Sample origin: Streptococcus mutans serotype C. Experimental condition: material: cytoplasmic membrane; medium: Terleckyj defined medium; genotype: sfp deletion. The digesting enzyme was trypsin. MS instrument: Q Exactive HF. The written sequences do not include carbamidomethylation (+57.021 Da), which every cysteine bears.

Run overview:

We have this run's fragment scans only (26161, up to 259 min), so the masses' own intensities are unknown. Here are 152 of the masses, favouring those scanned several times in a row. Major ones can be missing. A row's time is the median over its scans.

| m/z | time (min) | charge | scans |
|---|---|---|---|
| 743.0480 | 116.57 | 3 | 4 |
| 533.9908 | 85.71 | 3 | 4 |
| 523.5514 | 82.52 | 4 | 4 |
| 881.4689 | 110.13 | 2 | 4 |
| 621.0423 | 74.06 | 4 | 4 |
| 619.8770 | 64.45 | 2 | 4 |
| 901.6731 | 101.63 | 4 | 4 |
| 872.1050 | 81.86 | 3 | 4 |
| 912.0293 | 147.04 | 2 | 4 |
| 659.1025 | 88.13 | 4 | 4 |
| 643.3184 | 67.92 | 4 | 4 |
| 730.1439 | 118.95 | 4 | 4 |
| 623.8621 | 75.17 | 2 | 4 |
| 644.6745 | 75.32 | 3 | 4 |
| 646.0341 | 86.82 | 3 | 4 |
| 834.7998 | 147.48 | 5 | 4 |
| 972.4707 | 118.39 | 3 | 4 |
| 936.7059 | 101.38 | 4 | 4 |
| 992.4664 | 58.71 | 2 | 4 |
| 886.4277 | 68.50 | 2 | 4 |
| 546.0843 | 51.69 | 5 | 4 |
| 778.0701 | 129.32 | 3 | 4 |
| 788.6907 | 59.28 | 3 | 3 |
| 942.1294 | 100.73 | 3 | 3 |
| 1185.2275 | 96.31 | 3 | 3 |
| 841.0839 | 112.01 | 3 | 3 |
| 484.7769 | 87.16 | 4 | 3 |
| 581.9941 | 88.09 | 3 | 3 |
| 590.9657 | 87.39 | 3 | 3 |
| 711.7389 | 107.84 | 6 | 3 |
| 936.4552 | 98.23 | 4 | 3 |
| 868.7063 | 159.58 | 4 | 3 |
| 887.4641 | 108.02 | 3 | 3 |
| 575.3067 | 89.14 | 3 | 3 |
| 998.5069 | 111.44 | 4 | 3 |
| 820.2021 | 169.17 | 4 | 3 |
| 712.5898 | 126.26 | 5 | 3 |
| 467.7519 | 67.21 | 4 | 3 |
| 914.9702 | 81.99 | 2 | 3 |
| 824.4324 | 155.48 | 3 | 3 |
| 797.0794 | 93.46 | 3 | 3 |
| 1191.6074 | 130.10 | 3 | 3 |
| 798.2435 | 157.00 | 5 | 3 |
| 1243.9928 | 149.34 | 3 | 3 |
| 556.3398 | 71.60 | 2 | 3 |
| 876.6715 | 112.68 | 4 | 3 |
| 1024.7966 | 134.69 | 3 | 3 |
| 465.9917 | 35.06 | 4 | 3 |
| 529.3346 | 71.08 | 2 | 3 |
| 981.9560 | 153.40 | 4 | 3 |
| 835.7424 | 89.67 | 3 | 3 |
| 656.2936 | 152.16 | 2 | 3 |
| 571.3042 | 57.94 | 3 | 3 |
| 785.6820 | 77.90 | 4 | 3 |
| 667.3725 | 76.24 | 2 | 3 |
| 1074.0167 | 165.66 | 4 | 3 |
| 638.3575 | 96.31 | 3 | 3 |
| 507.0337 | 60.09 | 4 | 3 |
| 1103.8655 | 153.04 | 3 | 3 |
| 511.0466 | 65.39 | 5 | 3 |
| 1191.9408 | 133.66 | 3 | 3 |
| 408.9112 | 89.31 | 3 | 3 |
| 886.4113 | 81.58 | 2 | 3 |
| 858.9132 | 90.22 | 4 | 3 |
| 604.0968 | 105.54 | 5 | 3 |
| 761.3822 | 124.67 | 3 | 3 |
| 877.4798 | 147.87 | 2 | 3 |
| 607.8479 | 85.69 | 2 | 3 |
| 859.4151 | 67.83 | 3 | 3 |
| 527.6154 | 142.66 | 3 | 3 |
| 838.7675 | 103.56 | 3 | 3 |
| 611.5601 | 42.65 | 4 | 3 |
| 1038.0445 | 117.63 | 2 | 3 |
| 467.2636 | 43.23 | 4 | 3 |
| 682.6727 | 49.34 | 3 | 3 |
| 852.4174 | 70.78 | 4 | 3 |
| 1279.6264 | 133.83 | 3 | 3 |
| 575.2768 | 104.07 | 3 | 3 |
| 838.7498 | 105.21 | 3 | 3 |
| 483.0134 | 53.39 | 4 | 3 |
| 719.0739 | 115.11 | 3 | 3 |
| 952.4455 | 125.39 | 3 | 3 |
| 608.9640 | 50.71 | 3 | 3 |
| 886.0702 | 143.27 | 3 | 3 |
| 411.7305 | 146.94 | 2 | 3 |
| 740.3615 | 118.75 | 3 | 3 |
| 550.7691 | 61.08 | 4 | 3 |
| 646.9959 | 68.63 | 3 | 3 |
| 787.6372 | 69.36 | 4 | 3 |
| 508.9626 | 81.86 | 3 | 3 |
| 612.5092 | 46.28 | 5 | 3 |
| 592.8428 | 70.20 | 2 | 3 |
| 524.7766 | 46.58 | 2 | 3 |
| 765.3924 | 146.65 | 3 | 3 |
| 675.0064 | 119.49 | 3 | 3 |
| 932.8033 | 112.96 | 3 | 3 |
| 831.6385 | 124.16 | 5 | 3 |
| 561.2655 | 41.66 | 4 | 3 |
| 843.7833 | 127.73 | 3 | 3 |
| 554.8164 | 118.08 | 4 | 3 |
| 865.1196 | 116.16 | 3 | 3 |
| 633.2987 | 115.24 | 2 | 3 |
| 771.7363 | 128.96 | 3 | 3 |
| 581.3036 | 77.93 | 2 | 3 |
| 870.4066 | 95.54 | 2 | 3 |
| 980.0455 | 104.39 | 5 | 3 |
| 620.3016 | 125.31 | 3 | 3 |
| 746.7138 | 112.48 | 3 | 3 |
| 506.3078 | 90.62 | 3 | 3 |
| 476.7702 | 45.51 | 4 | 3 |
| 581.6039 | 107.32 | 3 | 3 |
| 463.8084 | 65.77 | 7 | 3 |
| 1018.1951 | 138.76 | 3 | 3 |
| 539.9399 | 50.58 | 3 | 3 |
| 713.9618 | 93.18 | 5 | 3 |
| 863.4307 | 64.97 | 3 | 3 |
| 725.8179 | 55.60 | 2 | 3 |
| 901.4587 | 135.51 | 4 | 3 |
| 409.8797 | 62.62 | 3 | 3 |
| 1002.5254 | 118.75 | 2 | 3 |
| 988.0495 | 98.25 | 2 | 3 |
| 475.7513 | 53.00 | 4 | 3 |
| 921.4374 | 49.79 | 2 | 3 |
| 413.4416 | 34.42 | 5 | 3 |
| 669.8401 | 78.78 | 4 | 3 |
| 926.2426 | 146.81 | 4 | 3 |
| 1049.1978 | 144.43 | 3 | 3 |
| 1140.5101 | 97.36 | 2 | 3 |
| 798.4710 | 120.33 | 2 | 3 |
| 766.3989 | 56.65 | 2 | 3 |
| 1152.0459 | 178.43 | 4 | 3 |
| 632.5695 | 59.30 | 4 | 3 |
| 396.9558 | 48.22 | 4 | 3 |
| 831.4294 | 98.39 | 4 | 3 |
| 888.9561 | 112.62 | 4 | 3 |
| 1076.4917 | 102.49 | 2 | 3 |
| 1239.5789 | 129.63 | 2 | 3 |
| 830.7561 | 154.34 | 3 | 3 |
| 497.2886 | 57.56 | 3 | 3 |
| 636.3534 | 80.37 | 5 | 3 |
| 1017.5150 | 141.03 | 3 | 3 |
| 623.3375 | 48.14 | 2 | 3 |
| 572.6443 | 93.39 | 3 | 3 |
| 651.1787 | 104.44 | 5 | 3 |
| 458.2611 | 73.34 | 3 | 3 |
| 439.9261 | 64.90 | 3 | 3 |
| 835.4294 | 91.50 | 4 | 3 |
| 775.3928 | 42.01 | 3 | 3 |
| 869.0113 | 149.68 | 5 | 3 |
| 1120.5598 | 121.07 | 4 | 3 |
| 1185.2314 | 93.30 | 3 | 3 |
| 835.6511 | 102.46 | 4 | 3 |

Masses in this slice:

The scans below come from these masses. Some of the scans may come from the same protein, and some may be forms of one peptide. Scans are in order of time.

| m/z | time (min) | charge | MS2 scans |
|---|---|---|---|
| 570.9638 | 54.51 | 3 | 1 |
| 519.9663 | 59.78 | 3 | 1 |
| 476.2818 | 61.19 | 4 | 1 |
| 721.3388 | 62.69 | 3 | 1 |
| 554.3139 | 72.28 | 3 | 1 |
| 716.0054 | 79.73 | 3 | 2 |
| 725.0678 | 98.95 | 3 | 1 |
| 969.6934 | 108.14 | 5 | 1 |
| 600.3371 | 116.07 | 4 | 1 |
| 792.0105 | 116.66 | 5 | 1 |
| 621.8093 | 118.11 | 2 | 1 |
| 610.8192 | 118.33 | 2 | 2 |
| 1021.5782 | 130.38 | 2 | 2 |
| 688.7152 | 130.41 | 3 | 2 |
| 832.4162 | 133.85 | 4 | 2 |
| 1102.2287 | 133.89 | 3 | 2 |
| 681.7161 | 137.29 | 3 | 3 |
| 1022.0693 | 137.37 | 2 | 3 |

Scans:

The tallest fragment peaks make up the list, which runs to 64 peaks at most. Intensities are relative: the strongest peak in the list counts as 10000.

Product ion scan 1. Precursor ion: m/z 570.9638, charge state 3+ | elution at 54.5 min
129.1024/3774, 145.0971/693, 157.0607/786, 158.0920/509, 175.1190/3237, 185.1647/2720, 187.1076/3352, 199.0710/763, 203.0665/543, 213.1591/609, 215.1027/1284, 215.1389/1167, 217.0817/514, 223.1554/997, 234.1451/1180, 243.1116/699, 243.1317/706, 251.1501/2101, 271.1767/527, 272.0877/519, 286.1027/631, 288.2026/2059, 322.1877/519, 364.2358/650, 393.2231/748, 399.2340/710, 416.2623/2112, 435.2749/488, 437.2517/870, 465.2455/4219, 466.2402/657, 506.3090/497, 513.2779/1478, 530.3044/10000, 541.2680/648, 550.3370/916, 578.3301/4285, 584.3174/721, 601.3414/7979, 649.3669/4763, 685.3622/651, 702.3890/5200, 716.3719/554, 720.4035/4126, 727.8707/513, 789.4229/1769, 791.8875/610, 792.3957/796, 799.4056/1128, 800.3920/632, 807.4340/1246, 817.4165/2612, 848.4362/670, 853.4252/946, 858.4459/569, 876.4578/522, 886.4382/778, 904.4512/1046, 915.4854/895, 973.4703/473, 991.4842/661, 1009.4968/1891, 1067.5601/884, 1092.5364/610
Fragment ions: y1-17 158.0920, y1 175.1190, int. VI-28 185.1647, a2 187.1076, int. DT-18 199.0710, int. SD 203.0665, int. VI 213.1591, b2 215.1027, int. DT 217.0817, int. IH-28 223.1554, int. IH 251.1501, y2-17 271.1767, y2 288.2026, int. HLA 322.1877, int. IHL 364.2358, int. HLAA 393.2231, y3-17 399.2340, y3 416.2623, int. IHLA 435.2749, a4 437.2517, b4 465.2455, y4-17 513.2779, y4 530.3044, a5 550.3370, b5 578.3301, y5-17 584.3174, y5 601.3414, b6 649.3669, y6-17 685.3622, y6 702.3890, b7 720.4035, b8-18 789.4229, y7-18 799.4056, y7-17 800.3920, b8 807.4340, y7 817.4165, b9-18 876.4578, y8-18 886.4382, y8 904.4512, y9-18 973.4703, y9 991.4842, b10 1009.4968, b11-18 1092.5364
Sequence: DVIHLAASSDTANQLR
Certainty: 0.99
Also possible: -
Source protein: Trk system potassium uptake protein TrkA (IGS65_000920, A0AAX1K2S7)

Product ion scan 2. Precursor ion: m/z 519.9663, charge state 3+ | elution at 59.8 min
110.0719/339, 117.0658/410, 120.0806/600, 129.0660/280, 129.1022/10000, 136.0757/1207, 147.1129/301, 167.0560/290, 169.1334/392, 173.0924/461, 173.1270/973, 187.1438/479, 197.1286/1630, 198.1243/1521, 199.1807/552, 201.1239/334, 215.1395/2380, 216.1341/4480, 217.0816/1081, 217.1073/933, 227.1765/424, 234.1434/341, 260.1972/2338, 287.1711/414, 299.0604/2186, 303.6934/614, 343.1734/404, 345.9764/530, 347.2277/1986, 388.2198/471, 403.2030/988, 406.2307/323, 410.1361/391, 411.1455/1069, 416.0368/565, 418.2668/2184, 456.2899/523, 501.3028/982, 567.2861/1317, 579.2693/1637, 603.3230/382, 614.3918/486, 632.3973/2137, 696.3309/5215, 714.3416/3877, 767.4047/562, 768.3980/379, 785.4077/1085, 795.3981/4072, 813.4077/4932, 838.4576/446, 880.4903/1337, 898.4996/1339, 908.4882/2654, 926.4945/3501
Fragment ions: int. TA 173.0924, int. SK-18 198.1243, int. LL-28 199.1807, y4-17^2+ 201.1239, a2 215.1395, int. SK 216.1341, int. LL 227.1765, y2 260.1972, int. ASK 287.1711, int. ERG 343.1734, y3 347.2277, int. TASK 388.2198, y4 418.2668, y5-18 501.3028, b5-18 567.2861, y6-18 614.3918, y6 632.3973, b6-18 696.3309, b6 714.3416, b7-18 795.3981, b7 813.4077, a8 898.4996, b8-18 908.4882, b8 926.4945
Sequence: EIERGEVLLTASKI
Certainty: 0.90
Also possible: -
Source protein: PTS system sucrose-specific EIIBCA component (treP, A0AAX1K134)

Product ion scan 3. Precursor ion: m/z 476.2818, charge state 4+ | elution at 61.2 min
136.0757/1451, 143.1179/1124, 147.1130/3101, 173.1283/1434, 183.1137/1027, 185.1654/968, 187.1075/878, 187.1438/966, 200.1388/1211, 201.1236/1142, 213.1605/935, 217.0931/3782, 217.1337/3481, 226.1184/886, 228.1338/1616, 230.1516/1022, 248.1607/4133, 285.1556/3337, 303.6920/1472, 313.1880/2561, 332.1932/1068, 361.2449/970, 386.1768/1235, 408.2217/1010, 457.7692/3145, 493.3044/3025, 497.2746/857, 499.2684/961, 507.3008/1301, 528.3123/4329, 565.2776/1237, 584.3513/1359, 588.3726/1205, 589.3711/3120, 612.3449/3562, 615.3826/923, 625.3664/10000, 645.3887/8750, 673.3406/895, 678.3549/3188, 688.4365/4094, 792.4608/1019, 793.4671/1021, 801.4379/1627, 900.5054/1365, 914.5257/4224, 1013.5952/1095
Fragment ions: y1 147.1130, y2-18 230.1516, y2 248.1607, int. GLN 285.1556, y3 361.2449, b8^2+ 457.7692, b9^2+ 507.3008, y5 588.3726, y6 645.3887, y7 792.4608, y7 M+1 793.4671, b7 801.4379, b8 914.5257, b9 1013.5952
Sequence: IKNKTESLVPFGLNITK
Certainty: 0.99
Also possible: -
Source protein: Glycerol-3-phosphate acyltransferase (plsY, P59255)
Another precursor seems to contribute: TKVIFVIPPVNAK, charge 3, m/z 475.97; its peaks: y3 332.1932, y5 528.3123, b5 589.3711, y6 625.3664, b6 688.4365

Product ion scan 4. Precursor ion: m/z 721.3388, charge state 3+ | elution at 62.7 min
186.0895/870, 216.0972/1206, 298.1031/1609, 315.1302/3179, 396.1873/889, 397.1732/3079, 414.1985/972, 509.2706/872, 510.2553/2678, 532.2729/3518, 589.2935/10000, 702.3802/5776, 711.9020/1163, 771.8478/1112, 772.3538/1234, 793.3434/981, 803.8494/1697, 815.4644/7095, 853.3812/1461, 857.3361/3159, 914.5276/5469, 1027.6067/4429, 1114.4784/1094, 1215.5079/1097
Fragment ions: y13-64^2+ 771.8478, y13-64^2+ M+1 772.3538, y13^2+ 803.8494, y14^2+ 853.3812, y7 857.3361, y9 1114.4784, y10 1215.5079
Sequence: AGINTVYDLTEKSESEM[Oxidation]MK
Certainty: 0.50
Also possible: AGINTVYDLTEKSESEMM[Oxidation]K - 0.40
The peaks do not settle the modification site.
Source protein: DNA-directed RNA polymerase subunit alpha (rpoA, Q8DS36)
Another precursor seems to contribute: QGEVLVIIGPSGSGK, charge 2, m/z 720.91; its peaks: b3 315.1302, b4 414.1985, y6 532.2729, y7 589.2935, y8 702.3802, y9 815.4644, y10 914.5276, y11 1027.6067

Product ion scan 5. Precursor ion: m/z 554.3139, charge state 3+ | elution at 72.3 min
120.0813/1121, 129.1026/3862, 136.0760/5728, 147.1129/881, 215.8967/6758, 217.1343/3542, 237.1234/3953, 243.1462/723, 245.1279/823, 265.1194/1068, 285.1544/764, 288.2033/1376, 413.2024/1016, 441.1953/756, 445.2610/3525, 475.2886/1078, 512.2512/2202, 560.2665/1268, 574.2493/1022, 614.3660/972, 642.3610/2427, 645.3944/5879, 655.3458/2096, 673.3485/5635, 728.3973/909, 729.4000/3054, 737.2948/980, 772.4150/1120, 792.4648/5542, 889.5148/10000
Relative to scan 3, this peptide measures about 241.18 Da lighter. Recurring here: scan 3's y1, y6 and y7. Moved by the same mass: scan 3's b7 to 560.2665 (b5 here), b8 to 673.3485 (b6 here), b9 to 772.4150 (b7 here).
Fragment ions: imm F 120.0813, y1-18 129.1026, y1 147.1129, int. PF-28 217.1343, b4^2+ 237.1234, b2 243.1462, int. PF 245.1279, int. GLN 285.1544, y8^2+ 445.2610, y4 475.2886, b5 560.2665, int. PFGLNI 642.3610, y6 645.3944, b6-18 655.3458, b6 673.3485, b7 772.4150, y7 792.4648, y8 889.5148
Sequence: NKTESLVPFGLNITK
Certainty: 0.99
Also possible: -
Source protein: Glycerol-3-phosphate acyltransferase (plsY, P59255)

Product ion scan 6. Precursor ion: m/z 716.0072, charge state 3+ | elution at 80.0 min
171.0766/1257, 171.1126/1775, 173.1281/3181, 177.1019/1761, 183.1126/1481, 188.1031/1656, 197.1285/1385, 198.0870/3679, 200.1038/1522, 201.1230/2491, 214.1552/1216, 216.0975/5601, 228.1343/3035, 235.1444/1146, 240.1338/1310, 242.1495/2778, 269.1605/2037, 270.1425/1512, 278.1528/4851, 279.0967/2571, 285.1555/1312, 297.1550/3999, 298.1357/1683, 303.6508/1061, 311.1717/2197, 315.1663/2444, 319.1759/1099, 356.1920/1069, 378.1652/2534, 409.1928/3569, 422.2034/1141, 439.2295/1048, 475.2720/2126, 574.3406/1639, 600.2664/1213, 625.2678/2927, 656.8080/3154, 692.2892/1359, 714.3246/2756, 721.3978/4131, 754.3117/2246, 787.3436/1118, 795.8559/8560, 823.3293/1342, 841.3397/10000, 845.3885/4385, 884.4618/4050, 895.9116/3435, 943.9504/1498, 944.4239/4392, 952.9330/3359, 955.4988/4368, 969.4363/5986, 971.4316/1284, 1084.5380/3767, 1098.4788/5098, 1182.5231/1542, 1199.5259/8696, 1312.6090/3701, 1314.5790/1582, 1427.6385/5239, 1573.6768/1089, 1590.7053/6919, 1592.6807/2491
Fragment ions: int. GI 171.1126, int. TV-28 173.1281, int. TV-18 183.1126, int. NT-28 188.1031, int. NT-18 198.0870, int. TV 201.1230, a3 214.1552, int. NT 216.0975, int. IN 228.1343, b3 242.1495, y2 278.1528, int. YD 279.0967, int. GIN 285.1555, int. NTV-18 297.1550, int. NTV 315.1663, b4 356.1920, int. VYD 378.1652, y3 409.1928, b5-18 439.2295, y10^2+ 600.2664, y5 625.2678, y11^2+ 656.8080, y12^2+ 714.3246, y6 754.3117, y13-17^2+ 787.3436, y13^2+ 795.8559, y7-18 823.3293, y7 841.3397, y14^2+ 845.3885, y15^2+ 895.9116, y16-17^2+ 944.4239, y16^2+ 952.9330, y8 969.4363, y9 1098.4788, y10 1199.5259, y11 1312.6090, y12 1427.6385, y13-17 1573.6768, y13 1590.7053
Sequence: AGINTVYDLTEKSESEMMK
Certainty: 0.99
Also possible: -
Source protein: DNA-directed RNA polymerase subunit alpha (rpoA, Q8DS36)

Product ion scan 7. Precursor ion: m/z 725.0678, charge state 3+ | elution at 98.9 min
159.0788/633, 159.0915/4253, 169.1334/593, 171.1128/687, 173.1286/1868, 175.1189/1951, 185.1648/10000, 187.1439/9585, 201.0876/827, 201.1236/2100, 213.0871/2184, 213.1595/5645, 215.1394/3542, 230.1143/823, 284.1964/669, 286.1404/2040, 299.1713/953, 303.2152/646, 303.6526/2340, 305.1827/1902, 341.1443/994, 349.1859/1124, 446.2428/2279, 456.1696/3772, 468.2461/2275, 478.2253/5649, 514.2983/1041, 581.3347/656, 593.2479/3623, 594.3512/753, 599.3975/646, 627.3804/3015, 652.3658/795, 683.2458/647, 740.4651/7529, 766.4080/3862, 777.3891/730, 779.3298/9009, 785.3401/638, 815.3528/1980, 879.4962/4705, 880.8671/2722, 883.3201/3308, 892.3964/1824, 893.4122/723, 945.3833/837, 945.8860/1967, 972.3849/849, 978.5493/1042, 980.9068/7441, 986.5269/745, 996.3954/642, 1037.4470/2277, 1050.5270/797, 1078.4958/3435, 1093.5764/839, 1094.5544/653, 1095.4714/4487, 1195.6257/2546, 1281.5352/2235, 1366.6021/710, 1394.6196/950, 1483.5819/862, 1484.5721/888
Fragment ions: y3 305.1827, y4 468.2461, b5 514.2983, y5 581.3347, b6 627.3804, y6 652.3658, b7 740.4651, y7 766.4080, y8 879.4962, y9 978.5493, y10 1093.5764, b11 1195.6257
Sequence: KGNTLLLPDQDVLNALYGTK
Certainty: 0.99
Also possible: -
Source protein: Glycosyltransferase family 8 protein (IGS65_003045, A0AAX1K3Z9)

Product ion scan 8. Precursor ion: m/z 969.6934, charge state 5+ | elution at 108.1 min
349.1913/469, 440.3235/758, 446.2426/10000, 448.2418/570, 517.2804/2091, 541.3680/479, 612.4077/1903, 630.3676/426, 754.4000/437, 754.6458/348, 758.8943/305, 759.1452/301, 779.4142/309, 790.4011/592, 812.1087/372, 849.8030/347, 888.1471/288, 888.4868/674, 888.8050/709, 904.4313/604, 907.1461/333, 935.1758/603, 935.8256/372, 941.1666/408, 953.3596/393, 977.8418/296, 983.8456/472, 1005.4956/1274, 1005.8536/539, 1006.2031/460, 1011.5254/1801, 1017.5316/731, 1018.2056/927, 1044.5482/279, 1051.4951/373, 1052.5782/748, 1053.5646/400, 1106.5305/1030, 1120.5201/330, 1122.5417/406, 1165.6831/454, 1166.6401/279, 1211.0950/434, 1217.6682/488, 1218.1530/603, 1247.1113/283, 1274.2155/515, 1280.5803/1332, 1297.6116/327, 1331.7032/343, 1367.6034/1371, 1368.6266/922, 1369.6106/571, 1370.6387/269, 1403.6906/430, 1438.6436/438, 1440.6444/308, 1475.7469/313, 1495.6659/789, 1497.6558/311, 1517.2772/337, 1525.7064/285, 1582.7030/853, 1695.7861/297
Fragment ions: -
Sequence: unknown

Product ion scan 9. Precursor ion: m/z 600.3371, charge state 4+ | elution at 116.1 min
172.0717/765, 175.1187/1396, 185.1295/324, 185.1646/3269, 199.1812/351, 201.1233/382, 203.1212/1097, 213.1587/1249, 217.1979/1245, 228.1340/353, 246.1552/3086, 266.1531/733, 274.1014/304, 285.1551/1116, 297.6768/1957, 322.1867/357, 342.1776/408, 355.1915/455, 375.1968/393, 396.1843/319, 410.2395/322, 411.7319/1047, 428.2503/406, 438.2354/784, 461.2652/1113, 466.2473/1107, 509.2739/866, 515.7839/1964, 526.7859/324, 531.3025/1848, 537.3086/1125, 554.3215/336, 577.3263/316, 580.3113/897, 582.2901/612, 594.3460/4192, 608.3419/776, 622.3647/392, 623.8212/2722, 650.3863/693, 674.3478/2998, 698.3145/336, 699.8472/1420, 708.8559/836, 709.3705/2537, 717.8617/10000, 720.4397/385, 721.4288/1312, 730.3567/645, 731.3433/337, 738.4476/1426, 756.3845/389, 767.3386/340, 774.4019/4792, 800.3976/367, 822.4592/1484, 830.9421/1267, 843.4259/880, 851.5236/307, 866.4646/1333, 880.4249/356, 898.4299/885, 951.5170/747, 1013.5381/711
Fragment ions: int. NG 172.0717, y1 175.1187, a2 185.1646, int. IS 201.1233, b2 213.1587, int. LN 228.1340, y2 246.1552, y4^2+ 266.1531, int. SEG 274.1014, int. LNG 285.1551, int. NGLG 342.1776, y3 375.1968, y9^2+ 515.7839, y4 531.3025, b6-17 537.3086, b6 554.3215, y10^2+ 580.3113, y11^2+ 623.8212, b7-17 650.3863, y12^2+ 674.3478, y13-18^2+ 708.8559, y13^2+ 717.8617, b8-18 720.4397, b8-17 721.4288, b8 738.4476, y14^2+ 774.4019, y15^2+ 830.9421, y7-17 843.4259, b9 851.5236, y16^2+ 866.4646, y18^2+ 951.5170, y9-17 1013.5381
Sequence: VLNGLGIAIISTSEGLLTDREAR
Certainty: 0.99
Also possible: -
Source protein: Small ribosomal subunit protein uS8 (rpsH, Q8DS27)
Another precursor seems to contribute: ALHDNFSIKEGLMTTIHAYTGDQMVLDGPHRK, charge 6, m/z 600.13; its peaks: b2 185.1295, b3 322.1867, y5 594.3460, y6 709.3705, y7 822.4592

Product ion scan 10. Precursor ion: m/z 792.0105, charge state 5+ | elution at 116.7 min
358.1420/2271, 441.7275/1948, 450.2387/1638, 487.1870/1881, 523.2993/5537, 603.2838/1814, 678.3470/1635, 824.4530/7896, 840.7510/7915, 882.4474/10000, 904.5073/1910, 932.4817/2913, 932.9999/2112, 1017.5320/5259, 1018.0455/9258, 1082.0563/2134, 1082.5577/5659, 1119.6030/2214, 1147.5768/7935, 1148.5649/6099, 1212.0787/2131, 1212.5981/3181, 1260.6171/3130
Fragment ions: int. PEM 358.1420, y7^2+ 441.7275, y4 523.2993, b6 678.3470, y14^2+ 824.4530, y22^3+ 840.7510, y7 882.4474, b8 904.5073, y16^2+ 932.4817, y18^2+ 1017.5320, y19^2+ 1082.0563, b11 1119.6030, y20^2+ 1147.5768, y21^2+ 1212.0787, y22^2+ 1260.6171
Sequence: IDKYSAILGSAIGFPEMEGLTDTRPLANLPFDGKYR
Certainty: 0.90
Also possible: -
Source protein: Glycogen biosynthesis protein GlgD (glgD, Q8DT54)

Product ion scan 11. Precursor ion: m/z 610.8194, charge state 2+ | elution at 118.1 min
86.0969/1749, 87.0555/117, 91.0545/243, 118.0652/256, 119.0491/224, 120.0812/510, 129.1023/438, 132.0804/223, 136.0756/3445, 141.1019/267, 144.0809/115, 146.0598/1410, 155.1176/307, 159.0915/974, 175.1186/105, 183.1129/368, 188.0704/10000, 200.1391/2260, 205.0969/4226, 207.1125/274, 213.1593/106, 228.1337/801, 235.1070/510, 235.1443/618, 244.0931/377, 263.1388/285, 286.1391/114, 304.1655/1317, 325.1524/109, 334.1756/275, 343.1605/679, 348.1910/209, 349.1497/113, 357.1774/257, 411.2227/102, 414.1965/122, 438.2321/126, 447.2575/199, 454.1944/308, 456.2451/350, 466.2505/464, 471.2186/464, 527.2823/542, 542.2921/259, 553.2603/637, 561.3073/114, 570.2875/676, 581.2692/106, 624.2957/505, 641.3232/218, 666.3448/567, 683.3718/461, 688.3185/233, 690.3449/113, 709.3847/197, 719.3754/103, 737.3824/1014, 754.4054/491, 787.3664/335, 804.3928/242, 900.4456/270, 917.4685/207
Fragment ions: imm L/I 86.0969, a1 87.0555, imm Y 136.0756, imm W 159.0915, a2 200.1391, y1 205.0969, int. AY-28 207.1125, int. VI 213.1593, b2 228.1337, int. AY 235.1070, int. YV-28 235.1443, int. GGE 244.0931, int. YV 263.1388, int. GEV 286.1391, y2 304.1655, b4-17 325.1524, int. AYV 334.1756, int. GGEV 343.1605, int. IAY 348.1910, int. IGGE 357.1774, int. VIAY 447.2575, b5-17 454.1944, b5 471.2186, a6 542.2921, b6-17 553.2603, b6 570.2875, b7-17 666.3448, b7 683.3718, b8-17 737.3824, b8 754.4054, b9-17 900.4456, b9 917.4685
Sequence: NIGGEVIAYVW
Certainty: 0.99
Also possible: -
Source protein: a variant or close relative of Small ribosomal subunit protein uS8 (rpsH, Q8DS27)

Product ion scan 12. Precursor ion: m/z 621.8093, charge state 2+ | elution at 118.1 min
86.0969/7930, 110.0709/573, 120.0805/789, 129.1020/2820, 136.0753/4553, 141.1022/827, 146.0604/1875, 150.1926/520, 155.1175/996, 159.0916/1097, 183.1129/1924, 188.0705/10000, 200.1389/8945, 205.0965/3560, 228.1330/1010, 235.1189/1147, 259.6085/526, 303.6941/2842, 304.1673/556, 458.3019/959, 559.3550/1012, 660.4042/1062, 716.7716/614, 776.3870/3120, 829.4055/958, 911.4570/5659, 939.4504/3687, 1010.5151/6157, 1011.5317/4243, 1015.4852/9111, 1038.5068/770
Fragment ions: imm L/I 86.0969, imm Y 136.0753, imm W 159.0916, a2 200.1389, y1 205.0965, b2 228.1330, y2 304.1673, b8 776.3870, a9 911.4570, b9 939.4504, y9 1015.4852
Sequence: NIGGEVIAYVW, carrying a sodium ion in place of a proton (+21.982 Da) at an undetermined site
Certainty: 0.40
Also possible: another sequence or form - 0.60
Source protein: a variant or close relative of Small ribosomal subunit protein uS8 (rpsH, Q8DS27), if the peptide is right

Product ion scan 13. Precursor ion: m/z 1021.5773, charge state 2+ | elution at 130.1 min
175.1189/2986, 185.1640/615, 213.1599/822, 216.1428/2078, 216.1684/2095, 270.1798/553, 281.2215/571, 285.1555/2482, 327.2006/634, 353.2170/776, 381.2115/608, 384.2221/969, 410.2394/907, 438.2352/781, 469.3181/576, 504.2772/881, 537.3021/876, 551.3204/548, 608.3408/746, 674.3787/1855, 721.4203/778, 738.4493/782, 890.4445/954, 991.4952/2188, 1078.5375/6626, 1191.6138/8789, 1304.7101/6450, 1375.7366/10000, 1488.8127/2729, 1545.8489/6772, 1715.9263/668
Against scan 9, this peptide measures about 356.18 Da lighter. Shared peaks include scan 9's b2, b8 and y1.
Fragment ions: y1 175.1189, a2 185.1640, b2 213.1599, int. LNG 285.1555, b3 327.2006, b4 384.2221, y4 504.2772, b6-17 537.3021, y6 674.3787, b8-17 721.4203, b8 738.4493, y8 890.4445, y9 991.4952, y10 1078.5375, y11 1191.6138, y12 1304.7101, y13 1375.7366, y14 1488.8127, y15 1545.8489, y17 1715.9263
Sequence: VLNGLGIAIISTSEGLLTDR
Certainty: 0.99
Also possible: -
Source protein: Small ribosomal subunit protein uS8 (rpsH, Q8DS27)

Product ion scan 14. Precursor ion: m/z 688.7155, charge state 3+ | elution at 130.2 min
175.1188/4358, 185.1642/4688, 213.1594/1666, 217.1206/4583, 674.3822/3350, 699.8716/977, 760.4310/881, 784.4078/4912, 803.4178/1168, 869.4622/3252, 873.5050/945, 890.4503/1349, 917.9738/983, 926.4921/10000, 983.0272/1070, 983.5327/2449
Fragment ions: -
Sequence: no confident match

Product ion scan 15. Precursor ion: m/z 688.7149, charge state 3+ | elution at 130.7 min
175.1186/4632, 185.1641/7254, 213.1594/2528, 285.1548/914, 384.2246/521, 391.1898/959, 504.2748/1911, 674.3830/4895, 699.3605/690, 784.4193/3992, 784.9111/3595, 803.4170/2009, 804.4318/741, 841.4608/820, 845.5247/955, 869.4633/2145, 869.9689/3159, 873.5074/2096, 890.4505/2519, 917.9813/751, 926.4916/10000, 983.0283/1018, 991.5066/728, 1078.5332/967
Fragment ions: -
Sequence: no confident match

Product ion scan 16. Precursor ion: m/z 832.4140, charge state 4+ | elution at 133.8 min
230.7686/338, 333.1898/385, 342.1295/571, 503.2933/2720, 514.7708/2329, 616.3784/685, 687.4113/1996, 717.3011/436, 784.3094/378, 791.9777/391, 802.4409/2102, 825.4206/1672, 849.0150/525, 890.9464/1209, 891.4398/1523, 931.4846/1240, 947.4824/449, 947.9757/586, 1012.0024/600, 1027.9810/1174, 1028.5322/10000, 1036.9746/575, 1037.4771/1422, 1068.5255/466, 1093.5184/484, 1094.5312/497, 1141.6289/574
Fragment ions: -
Sequence: no reliable match

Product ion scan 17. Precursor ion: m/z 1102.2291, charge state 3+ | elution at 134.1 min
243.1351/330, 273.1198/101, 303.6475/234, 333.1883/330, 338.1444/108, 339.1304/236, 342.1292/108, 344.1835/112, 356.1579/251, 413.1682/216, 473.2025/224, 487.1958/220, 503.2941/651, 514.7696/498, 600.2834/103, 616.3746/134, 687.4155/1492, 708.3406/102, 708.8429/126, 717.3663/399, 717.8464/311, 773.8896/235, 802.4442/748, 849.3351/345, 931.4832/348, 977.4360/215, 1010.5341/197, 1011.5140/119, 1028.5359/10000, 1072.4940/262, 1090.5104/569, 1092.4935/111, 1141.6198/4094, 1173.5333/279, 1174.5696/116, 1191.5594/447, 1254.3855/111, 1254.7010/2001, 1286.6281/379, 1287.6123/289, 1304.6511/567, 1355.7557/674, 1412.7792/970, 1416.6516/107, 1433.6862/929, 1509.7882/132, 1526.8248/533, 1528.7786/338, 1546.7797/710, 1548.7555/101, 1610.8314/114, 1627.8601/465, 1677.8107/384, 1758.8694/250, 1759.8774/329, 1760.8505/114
Fragment ions: int. IE 243.1351, int. TNG 273.1198, y3 333.1883, int. PED 342.1292, int. TIE 344.1835, int. PEDA 413.1682, b5 473.2025, y5 503.2941, y10^2+ 514.7696, y6 616.3746, y7 687.4155, b13-18^2+ 708.3406, b13-17^2+ 708.8429, b14^2+ 773.8896, y8 802.4442, b8 849.3351, y9 931.4832, b9 977.4360, y10-18 1010.5341, y10-17 1011.5140, y10 1028.5359, b10-18 1072.4940, b10 1090.5104, y11 1141.6198, b11-18 1173.5333, b11 1191.5594, y12 1254.7010, b12-18 1286.6281, b12-17 1287.6123, b12 1304.6511, y13 1355.7557, y14 1412.7792, b13-17 1416.6516, b13 1433.6862, y15-17 1509.7882, y15 1526.8248, b14-18 1528.7786, b14 1546.7797, y16-17 1610.8314, y16 1627.8601, b15 1677.8107, b16-18 1760.8505
Sequence: VGSNDNFDKLTIEIMTNGTIIPEDALGLSAR
Certainty: 0.99
Also possible: -
Source protein: DNA-directed RNA polymerase subunit alpha (rpoA, Q8DS36)

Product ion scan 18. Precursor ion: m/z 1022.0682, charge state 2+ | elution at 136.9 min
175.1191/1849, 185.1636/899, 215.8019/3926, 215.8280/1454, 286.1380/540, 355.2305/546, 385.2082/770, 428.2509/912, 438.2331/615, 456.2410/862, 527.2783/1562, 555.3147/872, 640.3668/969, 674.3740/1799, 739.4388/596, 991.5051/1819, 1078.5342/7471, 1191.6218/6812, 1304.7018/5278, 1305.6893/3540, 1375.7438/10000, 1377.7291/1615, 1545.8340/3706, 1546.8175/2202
Relative to scan 13, this peptide measures about 0.98 Da heavier. Recurring here: scan 13's y1, y9, y10, y11, y12, y13 and y15. Moved by the same mass: that scan's b4 to 385.2082, b8 to 739.4388.
Fragment ions: y1 175.1191, a2 185.1636, int. LN[Deamidated]G 286.1380, b4 385.2082, b6 555.3147, b8 739.4388, y9 991.5051, y10 1078.5342, y11 1191.6218, y12 1304.7018, y13 1375.7438, y15 1545.8340
Sequence: VLN[Deamidated]GLGIAIISTSEGLLTDR
Certainty: 0.90
Also possible: -
Source protein: Small ribosomal subunit protein uS8 (rpsH, Q8DS27)

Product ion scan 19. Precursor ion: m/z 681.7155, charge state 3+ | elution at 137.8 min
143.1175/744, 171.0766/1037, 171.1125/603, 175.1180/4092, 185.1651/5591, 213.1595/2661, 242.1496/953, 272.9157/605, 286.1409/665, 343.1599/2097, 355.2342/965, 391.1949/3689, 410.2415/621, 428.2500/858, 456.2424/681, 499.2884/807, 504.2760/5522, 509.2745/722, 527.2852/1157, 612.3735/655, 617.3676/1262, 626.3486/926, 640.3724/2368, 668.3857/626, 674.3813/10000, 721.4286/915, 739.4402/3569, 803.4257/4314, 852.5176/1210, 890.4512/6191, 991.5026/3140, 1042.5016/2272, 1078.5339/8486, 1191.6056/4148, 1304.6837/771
Same neutral mass as scan 18, in a different charge state. Shared peaks include that scan's b8, y1, y9, y10, y11 and y12.
Fragment ions: int. GL-28 143.1175, int. GL 171.1125, y1 175.1180, a2 185.1651, b2 213.1595, int. GIA 242.1496, int. LN[Deamidated]G 286.1409, int. N[Deamidated]GLG 343.1599, int. LGIA 355.2342, y3 391.1949, y4 504.2760, y5 617.3676, b7 668.3857, y6 674.3813, b8-18 721.4286, b8 739.4402, y7 803.4257, b9 852.5176, y8 890.4512, y9 991.5026, y10 1078.5339, y11 1191.6056, y12 1304.6837
Sequence: VLN[Deamidated]GLGIAIISTSEGLLTDR
Certainty: 0.90
Also possible: -
Source protein: Small ribosomal subunit protein uS8 (rpsH, Q8DS27)

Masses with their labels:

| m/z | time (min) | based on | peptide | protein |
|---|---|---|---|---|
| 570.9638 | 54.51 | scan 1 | DVIHLAASSDTANQLR | Trk system potassium uptake protein TrkA (A0AAX1K2S7) |
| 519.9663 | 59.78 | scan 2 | EIERGEVLLTASKI | treP |
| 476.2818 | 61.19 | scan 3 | IKNKTESLVPFGLNITK | plsY |
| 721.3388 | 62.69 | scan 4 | AGINTVYDLTEKSESEM[Oxidation]MK (site uncertain) | rpoA |
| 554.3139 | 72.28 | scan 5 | NKTESLVPFGLNITK | plsY |
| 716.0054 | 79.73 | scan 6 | AGINTVYDLTEKSESEMMK | rpoA |
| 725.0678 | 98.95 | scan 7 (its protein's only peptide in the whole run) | KGNTLLLPDQDVLNALYGTK | Glycosyltransferase family 8 protein (A0AAX1K3Z9) (rests on one peptide) |
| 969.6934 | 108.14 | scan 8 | unassigned | - |
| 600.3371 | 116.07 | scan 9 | VLNGLGIAIISTSEGLLTDREAR | rpsH |
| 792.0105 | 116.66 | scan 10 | IDKYSAILGSAIGFPEMEGLTDTRPLANLPFDGKYR | glgD |
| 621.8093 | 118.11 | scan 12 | NIGGEVIAYVW plus a sodium ion in place of a proton (+21.982 Da), site not determined (only a guess) | a variant or close relative of rpsH, if the peptide is right |
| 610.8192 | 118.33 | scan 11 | NIGGEVIAYVW | a variant or close relative of rpsH |
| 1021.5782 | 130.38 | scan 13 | VLNGLGIAIISTSEGLLTDR | rpsH |
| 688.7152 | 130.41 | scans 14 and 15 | unassigned | - |
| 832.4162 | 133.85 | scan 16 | unassigned | - |
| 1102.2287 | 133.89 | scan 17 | VGSNDNFDKLTIEIMTNGTIIPEDALGLSAR | rpoA |
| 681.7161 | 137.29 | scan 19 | VLN[Deamidated]GLGIAIISTSEGLLTDR | rpsH |
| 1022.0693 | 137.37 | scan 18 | VLN[Deamidated]GLGIAIISTSEGLLTDR | rpsH |

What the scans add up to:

- Scans 3 and 5: 2 peptides of Glycerol-3-phosphate acyltransferase (plsY, P59255). These scans cover residues 192-208 of its 212 residues.
- Scans 4, 6 and 17: 2 peptides of DNA-directed RNA polymerase subunit alpha (rpoA, Q8DS36). These scans cover residues 183-213 and 267-285 of its 312 residues.
- Scans 9, 11, 13, 18 and 19: 3 peptides of Small ribosomal subunit protein uS8 (rpsH, Q8DS27) or of its close relatives. Scan 12 may belong here too.